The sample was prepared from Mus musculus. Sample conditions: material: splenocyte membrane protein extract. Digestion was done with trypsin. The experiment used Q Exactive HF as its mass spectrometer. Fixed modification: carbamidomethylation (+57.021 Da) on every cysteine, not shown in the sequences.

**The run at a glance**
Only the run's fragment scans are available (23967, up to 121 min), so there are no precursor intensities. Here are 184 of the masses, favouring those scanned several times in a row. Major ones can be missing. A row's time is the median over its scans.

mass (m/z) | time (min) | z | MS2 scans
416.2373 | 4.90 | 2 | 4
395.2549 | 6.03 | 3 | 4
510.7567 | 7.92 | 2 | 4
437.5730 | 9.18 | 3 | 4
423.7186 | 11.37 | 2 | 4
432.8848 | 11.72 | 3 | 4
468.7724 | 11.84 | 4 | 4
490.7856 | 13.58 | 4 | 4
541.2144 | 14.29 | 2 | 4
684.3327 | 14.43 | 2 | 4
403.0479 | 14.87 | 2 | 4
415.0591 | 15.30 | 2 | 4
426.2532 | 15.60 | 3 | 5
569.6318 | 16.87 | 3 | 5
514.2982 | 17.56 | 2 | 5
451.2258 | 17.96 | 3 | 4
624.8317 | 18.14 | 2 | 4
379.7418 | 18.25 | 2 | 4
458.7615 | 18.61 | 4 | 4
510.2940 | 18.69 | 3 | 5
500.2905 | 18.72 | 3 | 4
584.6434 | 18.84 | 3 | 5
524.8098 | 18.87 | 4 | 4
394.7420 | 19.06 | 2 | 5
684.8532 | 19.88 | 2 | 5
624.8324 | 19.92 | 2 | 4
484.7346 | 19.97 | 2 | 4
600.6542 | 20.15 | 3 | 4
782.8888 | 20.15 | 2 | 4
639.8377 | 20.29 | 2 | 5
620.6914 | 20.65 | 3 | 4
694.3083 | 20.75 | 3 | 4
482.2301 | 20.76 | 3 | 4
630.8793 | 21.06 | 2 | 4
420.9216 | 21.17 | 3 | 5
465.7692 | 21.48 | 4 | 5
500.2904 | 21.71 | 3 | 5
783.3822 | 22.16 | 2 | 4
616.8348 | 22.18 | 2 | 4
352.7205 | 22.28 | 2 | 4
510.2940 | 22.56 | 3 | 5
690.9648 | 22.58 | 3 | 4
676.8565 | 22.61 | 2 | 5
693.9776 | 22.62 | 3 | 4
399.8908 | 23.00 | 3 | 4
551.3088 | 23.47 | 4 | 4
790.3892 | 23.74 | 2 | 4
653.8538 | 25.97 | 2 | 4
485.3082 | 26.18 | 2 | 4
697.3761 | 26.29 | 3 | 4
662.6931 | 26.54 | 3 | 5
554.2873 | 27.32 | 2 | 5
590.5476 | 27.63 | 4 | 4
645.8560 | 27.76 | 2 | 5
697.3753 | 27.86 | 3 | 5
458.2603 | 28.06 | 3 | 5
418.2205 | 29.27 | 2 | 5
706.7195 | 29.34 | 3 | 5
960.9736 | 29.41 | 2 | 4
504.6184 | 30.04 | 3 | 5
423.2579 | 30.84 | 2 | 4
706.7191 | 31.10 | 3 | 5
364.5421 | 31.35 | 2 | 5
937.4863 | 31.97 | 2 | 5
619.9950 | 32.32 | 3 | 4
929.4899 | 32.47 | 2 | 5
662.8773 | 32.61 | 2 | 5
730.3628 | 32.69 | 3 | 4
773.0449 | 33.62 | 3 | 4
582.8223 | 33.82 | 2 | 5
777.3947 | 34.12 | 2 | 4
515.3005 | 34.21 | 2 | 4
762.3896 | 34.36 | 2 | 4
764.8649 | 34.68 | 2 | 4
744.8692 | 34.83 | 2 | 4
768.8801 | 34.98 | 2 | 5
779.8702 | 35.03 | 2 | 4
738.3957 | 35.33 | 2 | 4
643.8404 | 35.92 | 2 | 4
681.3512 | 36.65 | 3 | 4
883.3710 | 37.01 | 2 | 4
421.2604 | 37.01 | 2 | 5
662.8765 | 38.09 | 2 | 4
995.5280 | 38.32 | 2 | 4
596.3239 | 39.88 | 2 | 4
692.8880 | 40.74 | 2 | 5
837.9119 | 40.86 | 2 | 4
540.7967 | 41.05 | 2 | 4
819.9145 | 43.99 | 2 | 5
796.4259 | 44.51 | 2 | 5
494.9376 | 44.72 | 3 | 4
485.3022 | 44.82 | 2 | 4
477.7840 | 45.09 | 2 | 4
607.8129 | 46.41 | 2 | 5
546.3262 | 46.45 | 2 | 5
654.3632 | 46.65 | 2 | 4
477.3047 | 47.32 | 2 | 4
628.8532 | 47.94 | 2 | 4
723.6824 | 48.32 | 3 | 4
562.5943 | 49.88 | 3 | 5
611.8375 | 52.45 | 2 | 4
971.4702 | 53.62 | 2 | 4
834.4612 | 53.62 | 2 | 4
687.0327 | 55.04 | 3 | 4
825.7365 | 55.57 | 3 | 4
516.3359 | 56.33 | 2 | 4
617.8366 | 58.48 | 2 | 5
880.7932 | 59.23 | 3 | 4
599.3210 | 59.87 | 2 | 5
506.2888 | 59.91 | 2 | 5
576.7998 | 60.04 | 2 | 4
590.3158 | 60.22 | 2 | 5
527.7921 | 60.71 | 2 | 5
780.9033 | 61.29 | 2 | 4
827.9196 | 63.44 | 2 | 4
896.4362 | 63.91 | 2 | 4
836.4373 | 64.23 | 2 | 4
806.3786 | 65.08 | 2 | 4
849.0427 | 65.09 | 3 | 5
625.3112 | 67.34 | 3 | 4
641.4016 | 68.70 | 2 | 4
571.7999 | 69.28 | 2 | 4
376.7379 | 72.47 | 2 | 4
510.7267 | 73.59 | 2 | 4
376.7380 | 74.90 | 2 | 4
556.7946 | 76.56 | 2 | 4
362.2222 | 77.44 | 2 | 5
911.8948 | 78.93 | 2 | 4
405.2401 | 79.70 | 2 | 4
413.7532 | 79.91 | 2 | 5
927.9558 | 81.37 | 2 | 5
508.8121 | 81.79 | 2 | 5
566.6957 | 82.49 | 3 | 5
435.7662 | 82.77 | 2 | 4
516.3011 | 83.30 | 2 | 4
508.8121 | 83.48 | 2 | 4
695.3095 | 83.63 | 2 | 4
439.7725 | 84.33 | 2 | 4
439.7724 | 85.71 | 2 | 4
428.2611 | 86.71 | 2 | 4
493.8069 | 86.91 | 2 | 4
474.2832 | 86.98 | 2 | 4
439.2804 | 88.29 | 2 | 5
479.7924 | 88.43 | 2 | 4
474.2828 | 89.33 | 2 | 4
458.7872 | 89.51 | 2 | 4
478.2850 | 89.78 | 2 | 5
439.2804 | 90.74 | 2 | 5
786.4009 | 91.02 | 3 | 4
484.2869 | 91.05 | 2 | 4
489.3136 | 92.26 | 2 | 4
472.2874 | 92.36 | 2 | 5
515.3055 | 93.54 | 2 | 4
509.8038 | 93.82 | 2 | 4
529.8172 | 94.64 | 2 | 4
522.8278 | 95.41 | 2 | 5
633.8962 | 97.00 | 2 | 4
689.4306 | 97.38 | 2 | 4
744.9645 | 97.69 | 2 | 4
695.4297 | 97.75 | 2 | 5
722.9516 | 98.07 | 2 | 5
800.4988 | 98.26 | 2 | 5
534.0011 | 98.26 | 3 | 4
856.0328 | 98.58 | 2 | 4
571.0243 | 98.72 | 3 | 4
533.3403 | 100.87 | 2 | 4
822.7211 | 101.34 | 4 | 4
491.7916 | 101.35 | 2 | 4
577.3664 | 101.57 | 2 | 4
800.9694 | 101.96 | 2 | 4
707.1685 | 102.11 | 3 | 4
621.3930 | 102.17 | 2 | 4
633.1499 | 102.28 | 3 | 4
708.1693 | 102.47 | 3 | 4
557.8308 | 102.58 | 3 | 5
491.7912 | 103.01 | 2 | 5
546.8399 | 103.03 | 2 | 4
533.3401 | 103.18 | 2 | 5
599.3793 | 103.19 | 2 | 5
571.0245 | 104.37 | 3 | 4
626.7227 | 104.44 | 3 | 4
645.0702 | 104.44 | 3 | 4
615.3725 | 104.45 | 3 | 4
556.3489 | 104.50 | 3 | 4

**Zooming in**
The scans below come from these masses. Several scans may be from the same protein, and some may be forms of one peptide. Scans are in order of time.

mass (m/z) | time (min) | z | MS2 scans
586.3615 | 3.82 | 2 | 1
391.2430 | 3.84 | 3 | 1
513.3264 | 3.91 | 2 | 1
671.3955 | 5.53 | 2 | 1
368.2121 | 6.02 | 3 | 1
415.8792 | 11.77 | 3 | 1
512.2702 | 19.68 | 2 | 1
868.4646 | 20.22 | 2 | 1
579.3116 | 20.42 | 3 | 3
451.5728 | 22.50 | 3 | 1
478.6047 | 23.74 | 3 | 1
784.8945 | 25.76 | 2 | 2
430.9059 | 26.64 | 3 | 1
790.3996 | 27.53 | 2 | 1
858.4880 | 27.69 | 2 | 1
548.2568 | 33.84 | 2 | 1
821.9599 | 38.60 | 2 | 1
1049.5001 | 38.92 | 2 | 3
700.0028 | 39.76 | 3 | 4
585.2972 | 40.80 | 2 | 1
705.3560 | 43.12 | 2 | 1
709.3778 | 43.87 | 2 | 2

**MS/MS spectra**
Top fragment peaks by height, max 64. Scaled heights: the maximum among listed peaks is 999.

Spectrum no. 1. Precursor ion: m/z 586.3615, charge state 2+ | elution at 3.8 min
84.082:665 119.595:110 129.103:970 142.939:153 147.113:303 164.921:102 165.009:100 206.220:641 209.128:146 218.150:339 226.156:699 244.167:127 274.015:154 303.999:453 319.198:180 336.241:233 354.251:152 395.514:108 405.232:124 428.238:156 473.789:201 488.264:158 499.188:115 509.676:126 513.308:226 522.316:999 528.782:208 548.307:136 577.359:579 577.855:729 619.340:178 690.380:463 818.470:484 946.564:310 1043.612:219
Likeliest peptide: KPKKAAGTATAK
Est. probability: 99%
Protein: Histone H1.4 (H1-4, P43274)
Assigned peaks: 147.113 y_1; 218.150 y_2; 319.198 y_3; 548.307 y_6; 619.340 y_7; 690.380 y_8; 818.470 y_9; 946.564 y_10; 473.789 y_10 2+; 1043.612 y_11; 522.316 y_11 2+; 226.156 b_2; 354.251 b_3; 513.308 b_11 2+; 129.103 y_1-H2O; 209.128 b_2-NH3; 336.241 b_3-H2O; 577.359 precursor-H2O 2+; 577.855 precursor-NH3 2+; 84.082 immonium K-NH3

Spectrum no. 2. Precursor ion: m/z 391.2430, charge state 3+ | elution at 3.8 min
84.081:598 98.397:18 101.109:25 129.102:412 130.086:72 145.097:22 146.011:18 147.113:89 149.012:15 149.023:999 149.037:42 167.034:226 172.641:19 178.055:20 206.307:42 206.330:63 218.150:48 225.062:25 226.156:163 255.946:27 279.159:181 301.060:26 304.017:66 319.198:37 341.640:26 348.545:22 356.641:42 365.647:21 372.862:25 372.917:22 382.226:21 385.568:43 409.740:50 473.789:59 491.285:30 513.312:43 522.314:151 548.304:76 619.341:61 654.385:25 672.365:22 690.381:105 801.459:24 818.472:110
The same neutral mass as scan 1, in a different charge state and at about the same time. Recurring here: that scan's y_2, y_3, y_6, y_7, y_8, y_9, y_10 2+ and y_11 2+.
Likeliest peptide: KPKKAAGTATAK
Est. probability: 99%
Protein: Histone H1.4 (H1-4, P43274)
Assigned peaks: 147.113 y_1; 218.150 y_2; 319.198 y_3; 491.285 y_5; 548.304 y_6; 619.341 y_7; 690.381 y_8; 818.472 y_9; 409.740 y_9 2+; 473.789 y_10 2+; 522.314 y_11 2+; 348.545 y_11 3+; 226.156 b_2; 513.312 b_11 2+; 129.102 y_1-H2O; 130.086 y_1-NH3; 672.365 y_8-H2O; 801.459 y_9-NH3; 101.109 a_1; 385.568 precursor-NH3 3+; 84.081 immonium K-NH3

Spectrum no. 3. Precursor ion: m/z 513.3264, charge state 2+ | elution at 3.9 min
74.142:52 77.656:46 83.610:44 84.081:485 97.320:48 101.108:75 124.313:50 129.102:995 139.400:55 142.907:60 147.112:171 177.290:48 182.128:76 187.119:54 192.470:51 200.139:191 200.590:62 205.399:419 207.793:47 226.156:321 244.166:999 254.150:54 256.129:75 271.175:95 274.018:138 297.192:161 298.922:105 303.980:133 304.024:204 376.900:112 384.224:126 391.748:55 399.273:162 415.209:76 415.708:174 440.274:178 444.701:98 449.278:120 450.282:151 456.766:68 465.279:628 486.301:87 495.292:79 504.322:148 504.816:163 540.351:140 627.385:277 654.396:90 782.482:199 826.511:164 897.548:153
Likeliest peptide: KAAKSPAKPK
Est. probability: 99%
Protein: Histone H1.5 (H1-5, P43276)
Assigned peaks: 147.112 y_1; 244.166 y_2; 540.351 y_5; 627.385 y_6; 826.511 y_8; 897.548 y_9; 449.278 y_9 2+; 200.139 b_2; 271.175 b_3; 399.273 b_4; 486.301 b_5; 654.396 b_7; 782.482 b_8; 391.748 b_8 2+; 440.274 b_9 2+; 129.102 y_1-H2O; 226.156 y_2-H2O; 182.128 b_2-H2O; 254.150 b_3-NH3; 101.108 a_1; 504.322 precursor-H2O 2+; 504.816 precursor-NH3 2+; 256.129 int(SPA); 297.192 int(PAK); 384.224 int(AKSP); 84.081 immonium K-NH3

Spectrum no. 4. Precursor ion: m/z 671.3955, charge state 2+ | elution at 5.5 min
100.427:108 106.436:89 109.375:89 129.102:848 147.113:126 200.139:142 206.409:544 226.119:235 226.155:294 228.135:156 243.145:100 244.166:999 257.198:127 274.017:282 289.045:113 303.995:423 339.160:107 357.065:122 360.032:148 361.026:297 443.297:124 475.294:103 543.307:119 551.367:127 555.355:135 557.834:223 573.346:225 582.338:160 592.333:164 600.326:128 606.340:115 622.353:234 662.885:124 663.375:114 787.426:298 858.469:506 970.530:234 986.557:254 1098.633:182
Likeliest peptide: LNKKAASGEAKPK
Est. probability: 99%
Protein: Histone H1.3 (H1-3, P43277) (or a close relative)
Assigned peaks: 147.113 y_1; 244.166 y_2; 443.297 y_4; 787.426 y_8; 858.469 y_9; 986.557 y_10; 557.834 y_11 2+; 228.135 b_2; 555.355 b_5; 970.530 b_10; 1098.633 b_11; 129.102 y_1-H2O; 226.155 y_2-H2O; 606.340 y_12-NH3 2+; 200.139 a_2; 662.885 precursor-NH3 2+; 243.145 int(NK); 257.198 int(KK)

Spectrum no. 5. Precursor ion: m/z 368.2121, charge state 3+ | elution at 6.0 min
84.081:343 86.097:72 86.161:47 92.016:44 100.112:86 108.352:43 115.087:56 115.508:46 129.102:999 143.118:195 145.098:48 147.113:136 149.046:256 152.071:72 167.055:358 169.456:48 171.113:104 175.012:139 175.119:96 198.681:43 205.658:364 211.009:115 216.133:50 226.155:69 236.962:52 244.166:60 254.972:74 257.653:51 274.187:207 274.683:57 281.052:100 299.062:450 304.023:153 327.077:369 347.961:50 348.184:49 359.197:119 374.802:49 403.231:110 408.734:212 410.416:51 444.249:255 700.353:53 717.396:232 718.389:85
Likeliest peptide: SKAVGEKEVR
Est. probability: 85%
Protein: NADH dehydrogenase [ubiquinone] 1 alpha subcomplex subunit 9, mitochondrial (Ndufa9, Q9DC69)
Assigned peaks: 175.119 y_1; 274.187 y_2; 403.231 y_3; 717.396 y_6; 359.197 y_6 2+; 408.734 y_7 2+; 444.249 y_8 2+; 216.133 b_2; 257.653 y_4-NH3 2+; 700.353 y_6-NH3; 84.081 immonium K-NH3

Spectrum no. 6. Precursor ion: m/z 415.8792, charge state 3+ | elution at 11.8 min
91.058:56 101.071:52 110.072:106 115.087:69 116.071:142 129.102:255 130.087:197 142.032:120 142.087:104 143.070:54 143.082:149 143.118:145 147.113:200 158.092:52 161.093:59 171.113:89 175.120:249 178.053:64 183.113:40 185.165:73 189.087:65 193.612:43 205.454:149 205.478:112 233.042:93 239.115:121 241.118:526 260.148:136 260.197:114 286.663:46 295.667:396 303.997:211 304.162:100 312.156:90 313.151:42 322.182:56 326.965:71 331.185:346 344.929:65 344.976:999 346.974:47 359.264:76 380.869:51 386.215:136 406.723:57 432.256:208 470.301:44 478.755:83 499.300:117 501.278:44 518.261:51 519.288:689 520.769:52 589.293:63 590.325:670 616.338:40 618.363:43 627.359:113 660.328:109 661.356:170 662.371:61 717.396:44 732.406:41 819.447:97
Likeliest peptide: STTHSNMQVIK
Est. probability: 90%
Protein: Pyrin and HIN domain-containing protein 1 (Pyhin1, Q8BV49)
Assigned peaks: 147.113 y_1; 260.197 y_2; 359.264 y_3; 618.363 y_5; 732.406 y_6; 819.447 y_7; 478.755 y_8 2+; 189.087 b_2; 129.102 y_1-H2O; 130.087 y_1-NH3; 470.301 y_4-NH3; 520.769 y_9-NH3 2+; 161.093 a_2; 101.071 immonium Q; 110.072 immonium H

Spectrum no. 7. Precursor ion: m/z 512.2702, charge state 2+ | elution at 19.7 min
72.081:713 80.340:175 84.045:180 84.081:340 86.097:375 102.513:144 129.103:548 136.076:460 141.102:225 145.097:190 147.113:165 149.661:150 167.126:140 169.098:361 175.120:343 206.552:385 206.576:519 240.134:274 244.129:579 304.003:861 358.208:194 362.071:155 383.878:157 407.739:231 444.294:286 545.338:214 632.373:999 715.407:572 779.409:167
Likeliest peptide: SGVM[Oxidation]STGLVR picked at isotope +1
Est. probability: 99%
Protein: Histocompatibility 2, O region beta locus (H2-Ob, A0A494BB12)
Assigned peaks: 175.120 y_1; 444.294 y_4; 545.338 y_5; 632.373 y_6; 779.409 y_7; 244.129 b_3; 715.407 y_7-CH4SO; 72.081 immonium V; 86.097 immonium L/I

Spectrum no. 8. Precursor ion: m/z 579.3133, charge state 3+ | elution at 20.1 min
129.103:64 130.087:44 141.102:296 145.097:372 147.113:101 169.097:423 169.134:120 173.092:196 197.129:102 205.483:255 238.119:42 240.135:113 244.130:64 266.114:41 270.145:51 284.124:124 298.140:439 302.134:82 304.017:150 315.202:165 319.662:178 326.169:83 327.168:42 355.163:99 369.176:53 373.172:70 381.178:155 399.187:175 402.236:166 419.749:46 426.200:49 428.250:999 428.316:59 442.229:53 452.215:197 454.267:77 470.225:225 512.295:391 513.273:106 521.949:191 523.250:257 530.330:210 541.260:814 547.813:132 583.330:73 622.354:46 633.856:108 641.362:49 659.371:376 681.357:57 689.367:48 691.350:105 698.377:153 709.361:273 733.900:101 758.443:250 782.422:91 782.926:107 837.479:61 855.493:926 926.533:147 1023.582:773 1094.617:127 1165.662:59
Likeliest peptide: TAPAETAAPAPVEKSPAK
Est. probability: 99%
Protein: Histone H1.5 (H1-5, P43276)
Assigned peaks: 147.113 y_1; 315.202 y_3; 402.236 y_4; 530.330 y_5; 659.371 y_6; 758.443 y_7; 855.493 y_8; 428.250 y_8 2+; 926.533 y_9; 1023.582 y_10; 512.295 y_10 2+; 1094.617 y_11; 547.813 y_11 2+; 1165.662 y_12; 583.330 y_12 2+; 633.856 y_13 2+; 698.377 y_14 2+; 733.900 y_15 2+; 782.422 y_16 2+; 521.949 y_16 3+; 173.092 b_2; 270.145 b_3; 470.225 b_5; 129.103 y_1-H2O; 130.087 y_1-NH3; 641.362 y_6-H2O; 837.479 y_8-H2O; 689.367 y_14-H2O 2+; 452.215 b_5-H2O; 145.097 a_2; 442.229 a_5; 141.102 int(AP-CO); 169.097 int(AP); 169.134 int(PV-CO); 197.129 int(PV); 240.135 int(APA); 244.130 int(TAA); 284.124 int(AET-H2O); 298.140 int(PAE); 302.134 int(AET); 326.169 int(PVE); 369.176 int(APAE); 373.172 int(AETA); 399.187 int(PAET); 454.267 int(PVEK); 541.260 int(PAETAA); 622.354 int(PAPVEK); 782.926 y_16 2+ iso1

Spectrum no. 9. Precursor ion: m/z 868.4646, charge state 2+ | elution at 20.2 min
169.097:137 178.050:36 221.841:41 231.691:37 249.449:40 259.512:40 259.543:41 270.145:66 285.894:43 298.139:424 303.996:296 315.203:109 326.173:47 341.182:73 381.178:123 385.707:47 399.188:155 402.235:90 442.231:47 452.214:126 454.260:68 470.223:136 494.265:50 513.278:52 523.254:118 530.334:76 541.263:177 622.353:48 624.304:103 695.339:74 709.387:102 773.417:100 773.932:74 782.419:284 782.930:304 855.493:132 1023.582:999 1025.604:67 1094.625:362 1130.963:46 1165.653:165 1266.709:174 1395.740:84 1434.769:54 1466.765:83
Same neutral mass as scan 8, at another charge and at about the same time. The peaks in common include scan 8's y_3, y_4, y_5, y_8, y_10, y_11, y_12 and y_16 2+.
Likeliest peptide: TAPAETAAPAPVEKSPAK
Est. probability: 99%
Protein: Histone H1.5 (H1-5, P43276)
Assigned peaks: 315.203 y_3; 402.235 y_4; 530.334 y_5; 855.493 y_8; 1023.582 y_10; 1094.625 y_11; 1165.653 y_12; 1266.709 y_13; 1395.740 y_14; 1466.765 y_15; 782.419 y_16 2+; 270.145 b_3; 341.182 b_4; 470.223 b_5; 773.417 y_16-H2O 2+; 452.214 b_5-H2O; 624.304 b_7-H2O; 695.339 b_8-H2O; 442.231 a_5; 169.097 int(AP); 298.139 int(PAE); 326.173 int(PVE); 399.188 int(PAET); 541.263 int(PAETAA); 622.353 int(PAPVEK)

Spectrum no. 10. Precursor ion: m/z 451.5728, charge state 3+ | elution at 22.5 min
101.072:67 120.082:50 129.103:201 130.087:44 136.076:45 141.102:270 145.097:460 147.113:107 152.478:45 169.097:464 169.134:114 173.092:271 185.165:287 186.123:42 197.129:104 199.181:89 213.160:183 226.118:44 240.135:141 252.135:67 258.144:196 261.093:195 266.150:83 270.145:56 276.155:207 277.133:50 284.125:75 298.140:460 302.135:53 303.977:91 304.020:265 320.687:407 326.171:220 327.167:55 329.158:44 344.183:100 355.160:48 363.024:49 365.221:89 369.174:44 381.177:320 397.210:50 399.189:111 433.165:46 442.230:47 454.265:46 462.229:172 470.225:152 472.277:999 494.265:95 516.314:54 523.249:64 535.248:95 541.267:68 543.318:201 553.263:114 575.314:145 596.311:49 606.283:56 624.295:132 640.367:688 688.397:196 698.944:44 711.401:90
Relative to scan 9, the neutral mass is about 383.22 Da lighter. Shared peaks include that scan's b_3 and b_5. Shifted by that mass: that scan's y_5 to 147.113 (y_1 here), y_8 to 472.277 (y_4 here), y_10 to 640.367 (y_6 here), y_11 to 711.401 (y_7 here).
Likeliest peptide: TAPAETAAPAPVEK
Est. probability: 99%
Protein: Histone H1.5 (H1-5, P43276)
Assigned peaks: 147.113 y_1; 276.155 y_2; 472.277 y_4; 543.318 y_5; 640.367 y_6; 320.687 y_6 2+; 711.401 y_7; 173.092 b_2; 270.145 b_3; 470.225 b_5; 129.103 y_1-H2O; 130.087 y_1-NH3; 258.144 y_2-H2O; 454.265 y_4-H2O; 252.135 b_3-H2O; 553.263 b_6-H2O; 624.295 b_7-H2O; 145.097 a_2; 442.230 a_5; 141.102 int(AP-CO); 169.097 int(AP); 169.134 int(PV-CO); 197.129 int(PV); 240.135 int(APA); 266.150 int(PAP); 284.125 int(AET-H2O); 298.140 int(PAE); 302.135 int(AET); 326.171 int(PVE); 365.221 int(PAPV); 369.174 int(APAE); 397.210 int(APVE); 399.189 int(PAET); 494.265 int(PAPVE)

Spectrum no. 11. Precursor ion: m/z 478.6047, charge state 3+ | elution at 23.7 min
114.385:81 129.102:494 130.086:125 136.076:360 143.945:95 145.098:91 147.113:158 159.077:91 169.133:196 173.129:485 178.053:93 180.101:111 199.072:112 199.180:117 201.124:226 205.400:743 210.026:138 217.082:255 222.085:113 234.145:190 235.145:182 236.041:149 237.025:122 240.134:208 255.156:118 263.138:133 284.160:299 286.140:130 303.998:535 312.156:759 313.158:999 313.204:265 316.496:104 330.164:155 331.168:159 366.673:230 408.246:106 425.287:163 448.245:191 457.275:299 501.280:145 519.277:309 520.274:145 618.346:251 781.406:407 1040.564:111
Likeliest peptide: TVKQPVYVADVSK
Est. probability: 99%
Protein: NADH dehydrogenase [ubiquinone] 1 alpha subcomplex subunit 9, mitochondrial (Ndufa9, Q9DC69)
Assigned peaks: 147.113 y_1; 234.145 y_2; 448.245 y_4; 519.277 y_5; 618.346 y_6; 781.406 y_7; 201.124 b_2; 457.275 b_4; 129.102 y_1-H2O; 130.086 y_1-NH3; 173.129 a_2; 286.140 int(VAD); 136.076 immonium Y

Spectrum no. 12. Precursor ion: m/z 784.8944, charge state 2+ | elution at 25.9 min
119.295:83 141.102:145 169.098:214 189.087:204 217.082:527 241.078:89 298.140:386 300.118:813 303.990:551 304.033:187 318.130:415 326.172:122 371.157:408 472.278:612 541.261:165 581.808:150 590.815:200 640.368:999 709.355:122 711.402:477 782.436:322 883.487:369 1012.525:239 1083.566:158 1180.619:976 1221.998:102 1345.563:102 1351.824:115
Relative to scan 10, this peptide measures about 216.08 Da heavier. Shared peaks include that scan's y_4, y_6 and y_7.
Likeliest peptide: SETAPAETAAPAPVEK
Est. probability: 99%
Protein: Histone H1.5 (H1-5, P43276)
Assigned peaks: 472.278 y_4; 640.368 y_6; 711.402 y_7; 782.436 y_8; 883.487 y_9; 1012.525 y_10; 1083.566 y_11; 1180.619 y_12; 590.815 y_12 2+; 217.082 b_2; 318.130 b_3; 581.808 y_12-H2O 2+; 300.118 b_3-H2O; 371.157 b_4-H2O; 189.087 a_2; 141.102 int(AP-CO); 169.098 int(AP); 298.140 int(PAE); 326.172 int(PVE); 541.261 int(PAETAA)

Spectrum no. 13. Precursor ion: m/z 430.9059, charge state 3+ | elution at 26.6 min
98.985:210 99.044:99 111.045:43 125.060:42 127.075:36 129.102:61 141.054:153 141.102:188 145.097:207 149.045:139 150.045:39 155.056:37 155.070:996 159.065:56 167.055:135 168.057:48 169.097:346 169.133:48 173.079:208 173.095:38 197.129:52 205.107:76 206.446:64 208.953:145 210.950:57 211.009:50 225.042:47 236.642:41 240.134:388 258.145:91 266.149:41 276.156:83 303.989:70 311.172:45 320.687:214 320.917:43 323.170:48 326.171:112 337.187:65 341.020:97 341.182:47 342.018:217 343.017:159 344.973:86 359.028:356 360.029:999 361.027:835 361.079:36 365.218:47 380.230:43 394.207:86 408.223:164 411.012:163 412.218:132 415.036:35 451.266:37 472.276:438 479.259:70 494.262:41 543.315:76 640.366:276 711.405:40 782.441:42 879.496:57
Likeliest peptide: TAPAAPAAPAPVEK
Est. probability: 99%
Protein: Histone H1.3 (H1-3, P43277)
Assigned peaks: 276.156 y_2; 472.276 y_4; 236.642 y_4 2+; 543.315 y_5; 640.366 y_6; 320.687 y_6 2+; 711.405 y_7; 782.441 y_8; 879.496 y_9; 173.095 b_2; 341.182 b_4; 412.218 b_5; 129.102 y_1-H2O; 258.145 y_2-H2O; 323.170 b_4-H2O; 394.207 b_5-H2O; 145.097 a_2; 240.134 int(APA); 266.149 int(PAP); 311.172 int(APAA); 326.171 int(PVE); 337.187 int(PAAP); 365.218 int(PAPV); 408.223 int(PAAPA); 479.259 int(PAAPAA); 494.262 int(PAPVE)

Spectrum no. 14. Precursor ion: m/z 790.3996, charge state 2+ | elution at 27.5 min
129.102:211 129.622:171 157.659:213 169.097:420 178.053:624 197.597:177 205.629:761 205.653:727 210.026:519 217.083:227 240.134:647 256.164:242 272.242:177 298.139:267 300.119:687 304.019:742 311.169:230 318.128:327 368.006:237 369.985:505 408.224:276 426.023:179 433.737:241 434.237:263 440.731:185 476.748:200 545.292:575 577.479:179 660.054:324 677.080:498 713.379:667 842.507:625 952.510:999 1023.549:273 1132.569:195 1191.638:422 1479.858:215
Likeliest peptide: SETAPAAPAAPAPAEKT
Est. probability: 99%
Protein: Histone H1.4 (H1-4, P43274)
Assigned peaks: 545.292 y_5; 713.379 y_7; 952.510 y_10; 1023.549 y_11; 1191.638 y_13; 217.083 b_2; 318.128 b_3; 1132.569 b_13; 300.119 b_3-H2O; 240.134 int(APA); 298.139 int(PAE); 311.169 int(APAA); 408.224 int(PAAPA)

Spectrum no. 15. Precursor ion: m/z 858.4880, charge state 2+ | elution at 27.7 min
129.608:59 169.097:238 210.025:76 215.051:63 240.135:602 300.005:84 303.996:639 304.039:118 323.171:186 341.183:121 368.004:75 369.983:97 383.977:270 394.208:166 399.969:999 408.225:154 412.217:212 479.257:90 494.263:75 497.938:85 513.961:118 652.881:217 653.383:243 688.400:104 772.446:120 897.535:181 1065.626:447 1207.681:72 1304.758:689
Against scan 13, this peptide measures about 425.27 Da heavier. The peaks in common include that scan's b_4 and b_5. Moved by the same mass: scan 13's y_4 to 897.535 (y_8 here), y_6 to 1065.626 (y_10 here), y_9 to 1304.758 (y_13 here).
Likeliest peptide: TAPAAPAAPAPVEKTPVK
Est. probability: 90%
Protein: Histone H1.3 (H1-3, P43277)
Assigned peaks: 897.535 y_8; 1065.626 y_10; 1304.758 y_13; 652.881 y_13 2+; 688.400 y_14 2+; 772.446 y_16 2+; 341.183 b_4; 412.217 b_5; 323.171 b_4-H2O; 394.208 b_5-H2O; 240.135 int(APA); 408.225 int(PAAPA); 479.257 int(PAAPAA); 494.263 int(PAPVE); 653.383 y_13 2+ iso1

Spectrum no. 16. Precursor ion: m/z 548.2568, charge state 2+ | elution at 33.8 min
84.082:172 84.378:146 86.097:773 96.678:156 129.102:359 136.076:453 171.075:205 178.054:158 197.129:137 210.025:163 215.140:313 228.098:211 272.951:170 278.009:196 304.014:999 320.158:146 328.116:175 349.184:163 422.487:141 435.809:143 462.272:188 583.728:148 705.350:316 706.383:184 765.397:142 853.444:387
Likeliest peptide: [Acetyl]-AGGYNELSSR
Est. probability: 99%
Protein: Sp140 nuclear body protein (Sp140, Q6NSQ5)
Assigned peaks: 349.184 y_3; 462.272 y_4; 705.350 y_6; 171.075 b_2; 228.098 b_3; 86.097 immonium L/I; 136.076 immonium Y

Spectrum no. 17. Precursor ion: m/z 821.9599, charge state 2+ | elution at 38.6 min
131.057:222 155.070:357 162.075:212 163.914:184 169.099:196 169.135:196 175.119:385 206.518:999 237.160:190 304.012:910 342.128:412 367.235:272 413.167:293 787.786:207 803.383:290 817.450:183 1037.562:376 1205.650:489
Likeliest peptide: unassigned

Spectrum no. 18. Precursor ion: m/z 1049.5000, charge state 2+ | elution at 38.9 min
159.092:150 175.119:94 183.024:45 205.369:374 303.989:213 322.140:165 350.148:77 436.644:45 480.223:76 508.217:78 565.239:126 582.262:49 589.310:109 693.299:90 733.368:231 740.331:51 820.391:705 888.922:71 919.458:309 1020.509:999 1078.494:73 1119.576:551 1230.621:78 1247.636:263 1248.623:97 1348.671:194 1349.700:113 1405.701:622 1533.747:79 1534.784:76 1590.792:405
Likeliest peptide: GRMSMKEVDEQ[Deamidated]M[Oxidation]LAIQSK
Est. probability: 20%
Close rivals: GRMSMKEVDEQM[Oxidation]LAIQ[Deamidated]SK (15%)
Protein: Tubulin beta-3 chain (Tubb3, Q9ERD7), if the peptide is right
Assigned peaks for the leading candidate: 820.391 b_7; 919.458 b_8; 582.262 b_10 2+

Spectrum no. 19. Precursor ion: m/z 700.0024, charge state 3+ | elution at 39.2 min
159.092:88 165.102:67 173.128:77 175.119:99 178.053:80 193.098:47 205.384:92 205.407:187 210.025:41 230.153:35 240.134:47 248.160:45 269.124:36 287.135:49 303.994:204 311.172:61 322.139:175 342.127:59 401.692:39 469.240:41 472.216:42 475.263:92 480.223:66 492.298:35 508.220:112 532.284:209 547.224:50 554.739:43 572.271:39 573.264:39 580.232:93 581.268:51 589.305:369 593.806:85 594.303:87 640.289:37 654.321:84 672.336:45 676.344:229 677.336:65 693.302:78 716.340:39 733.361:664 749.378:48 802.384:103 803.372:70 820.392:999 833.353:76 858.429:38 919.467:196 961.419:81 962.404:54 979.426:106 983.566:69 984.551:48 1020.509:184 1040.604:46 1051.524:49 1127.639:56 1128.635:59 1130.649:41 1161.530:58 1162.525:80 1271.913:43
Likeliest peptide: unidentified

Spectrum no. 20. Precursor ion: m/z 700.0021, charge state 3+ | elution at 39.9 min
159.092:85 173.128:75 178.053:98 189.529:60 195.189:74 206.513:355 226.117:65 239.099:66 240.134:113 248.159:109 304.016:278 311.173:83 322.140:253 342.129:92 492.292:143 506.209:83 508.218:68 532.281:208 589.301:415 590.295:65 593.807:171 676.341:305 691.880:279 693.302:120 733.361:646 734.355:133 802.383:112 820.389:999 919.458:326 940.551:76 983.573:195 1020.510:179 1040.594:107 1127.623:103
Likeliest peptide: no reliable match

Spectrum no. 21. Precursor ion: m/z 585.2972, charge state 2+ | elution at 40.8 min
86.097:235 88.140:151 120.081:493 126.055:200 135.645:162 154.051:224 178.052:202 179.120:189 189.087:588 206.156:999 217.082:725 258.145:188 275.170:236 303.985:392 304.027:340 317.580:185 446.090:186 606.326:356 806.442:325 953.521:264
Likeliest peptide: SEFSITMVQK
Est. probability: 90%
Protein: Fc receptor-like A (Fcrla, Q920A9)
Assigned peaks: 275.170 y_2; 606.326 y_5; 806.442 y_7; 953.521 y_8; 217.082 b_2; 258.145 y_2-NH3; 189.087 a_2; 86.097 immonium L/I; 120.081 immonium F

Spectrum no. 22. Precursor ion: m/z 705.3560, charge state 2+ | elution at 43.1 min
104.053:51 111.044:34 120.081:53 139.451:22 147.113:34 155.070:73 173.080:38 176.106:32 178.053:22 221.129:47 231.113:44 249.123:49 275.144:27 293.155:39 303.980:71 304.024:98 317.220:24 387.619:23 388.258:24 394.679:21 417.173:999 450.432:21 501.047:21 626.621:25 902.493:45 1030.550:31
Likeliest peptide: FTMQDSQALAAVK
Est. probability: 99%
Protein: GTPase IMAP family member 1 (Gimap1, P70224)
Assigned peaks: 147.113 y_1; 317.220 y_3; 388.258 y_4; 902.493 y_9; 1030.550 y_10; 249.123 b_2; 231.113 b_2-H2O; 221.129 a_2; 104.053 immonium M; 120.081 immonium F

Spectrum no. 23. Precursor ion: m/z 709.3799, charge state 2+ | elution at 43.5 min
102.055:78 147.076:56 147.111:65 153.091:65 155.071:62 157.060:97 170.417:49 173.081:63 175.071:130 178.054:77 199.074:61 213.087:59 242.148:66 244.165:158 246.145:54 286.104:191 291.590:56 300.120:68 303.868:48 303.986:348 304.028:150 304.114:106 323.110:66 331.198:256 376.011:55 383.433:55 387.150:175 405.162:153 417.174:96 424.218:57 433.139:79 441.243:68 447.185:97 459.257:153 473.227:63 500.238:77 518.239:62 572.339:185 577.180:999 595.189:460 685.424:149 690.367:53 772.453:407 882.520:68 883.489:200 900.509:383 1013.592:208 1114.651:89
Likeliest peptide: SSETLQSIIQSPK
Est. probability: 99%
Protein: Pyrin and HIN domain-containing protein 1 (Pyhin1, Q8BV49)
Assigned peaks: 147.111 y_1; 244.165 y_2; 331.198 y_3; 459.257 y_4; 572.339 y_5; 685.424 y_6; 772.453 y_7; 900.509 y_8; 1013.592 y_9; 1114.651 y_10; 175.071 b_2; 304.114 b_3; 405.162 b_4; 518.239 b_5; 441.243 y_4-H2O; 883.489 y_8-NH3; 157.060 b_2-H2O; 286.104 b_3-H2O; 387.150 b_4-H2O; 500.238 b_5-H2O; 147.076 a_2; 242.148 int(LQ); 102.055 immonium E

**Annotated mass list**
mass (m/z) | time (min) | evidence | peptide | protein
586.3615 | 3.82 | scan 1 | KPKKAAGTATAK | H1-4
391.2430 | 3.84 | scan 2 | KPKKAAGTATAK | H1-4
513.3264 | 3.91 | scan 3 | KAAKSPAKPK | H1-5
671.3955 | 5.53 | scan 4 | LNKKAASGEAKPK | H1-3 (or a close relative)
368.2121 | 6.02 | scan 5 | SKAVGEKEVR | Ndufa9
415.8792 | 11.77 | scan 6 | STTHSNMQVIK | Pyhin1
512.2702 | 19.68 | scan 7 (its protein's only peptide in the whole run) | SGVM[Oxidation]STGLVR picked at isotope +1 | H2-Ob (rests on one peptide)
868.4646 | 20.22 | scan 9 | TAPAETAAPAPVEKSPAK | H1-5
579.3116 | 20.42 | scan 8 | TAPAETAAPAPVEKSPAK | H1-5
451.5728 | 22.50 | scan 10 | TAPAETAAPAPVEK | H1-5
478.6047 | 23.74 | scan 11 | TVKQPVYVADVSK | Ndufa9
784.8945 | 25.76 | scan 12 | SETAPAETAAPAPVEK | H1-5
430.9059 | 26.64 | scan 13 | TAPAAPAAPAPVEK | H1-3
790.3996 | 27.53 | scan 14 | SETAPAAPAAPAPAEKT | H1-4
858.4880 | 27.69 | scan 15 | TAPAAPAAPAPVEKTPVK | H1-3
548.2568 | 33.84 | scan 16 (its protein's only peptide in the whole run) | [Acetyl]-AGGYNELSSR | Sp140 (rests on one peptide)
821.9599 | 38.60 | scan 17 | not assigned | -
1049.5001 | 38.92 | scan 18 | GRMSMKEVDEQ[Deamidated]M[Oxidation]LAIQSK (only a guess) | Tubb3, if the peptide is right
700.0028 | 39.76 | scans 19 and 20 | not assigned | -
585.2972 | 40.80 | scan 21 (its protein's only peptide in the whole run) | SEFSITMVQK | Fcrla (rests on one peptide)
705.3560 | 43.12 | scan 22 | FTMQDSQALAAVK | Gimap1
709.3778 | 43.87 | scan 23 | SSETLQSIIQSPK | Pyhin1

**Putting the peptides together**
- Scans 1, 2 and 14: 2 peptides of Histone H1.4 (H1-4, P43274). These scans cover residues 2-18 and 137-148 of its 219 residues.
- Scans 3, 8, 9, 10 and 12: 4 peptides of Histone H1.5 (H1-5, P43276). These scans cover residues 2-21 and 182-191 of its 223 residues.
- Scans 4, 13 and 15: 3 peptides of Histone H1.3 (H1-3, P43277). These scans cover residues 4-21 and 108-120 of its 221 residues. 1 of the peptides could also come from a close relative.
- Scans 5 and 11: 2 peptides of NADH dehydrogenase [ubiquinone] 1 alpha subcomplex subunit 9, mitochondrial (Ndufa9, Q9DC69). These scans cover residues 183-192 and 235-247 of its 377 residues.
- Scans 6 and 23: 2 peptides of Pyrin and HIN domain-containing protein 1 (Pyhin1, Q8BV49). These scans cover residues 166-178 and 407-417 of its 420 residues.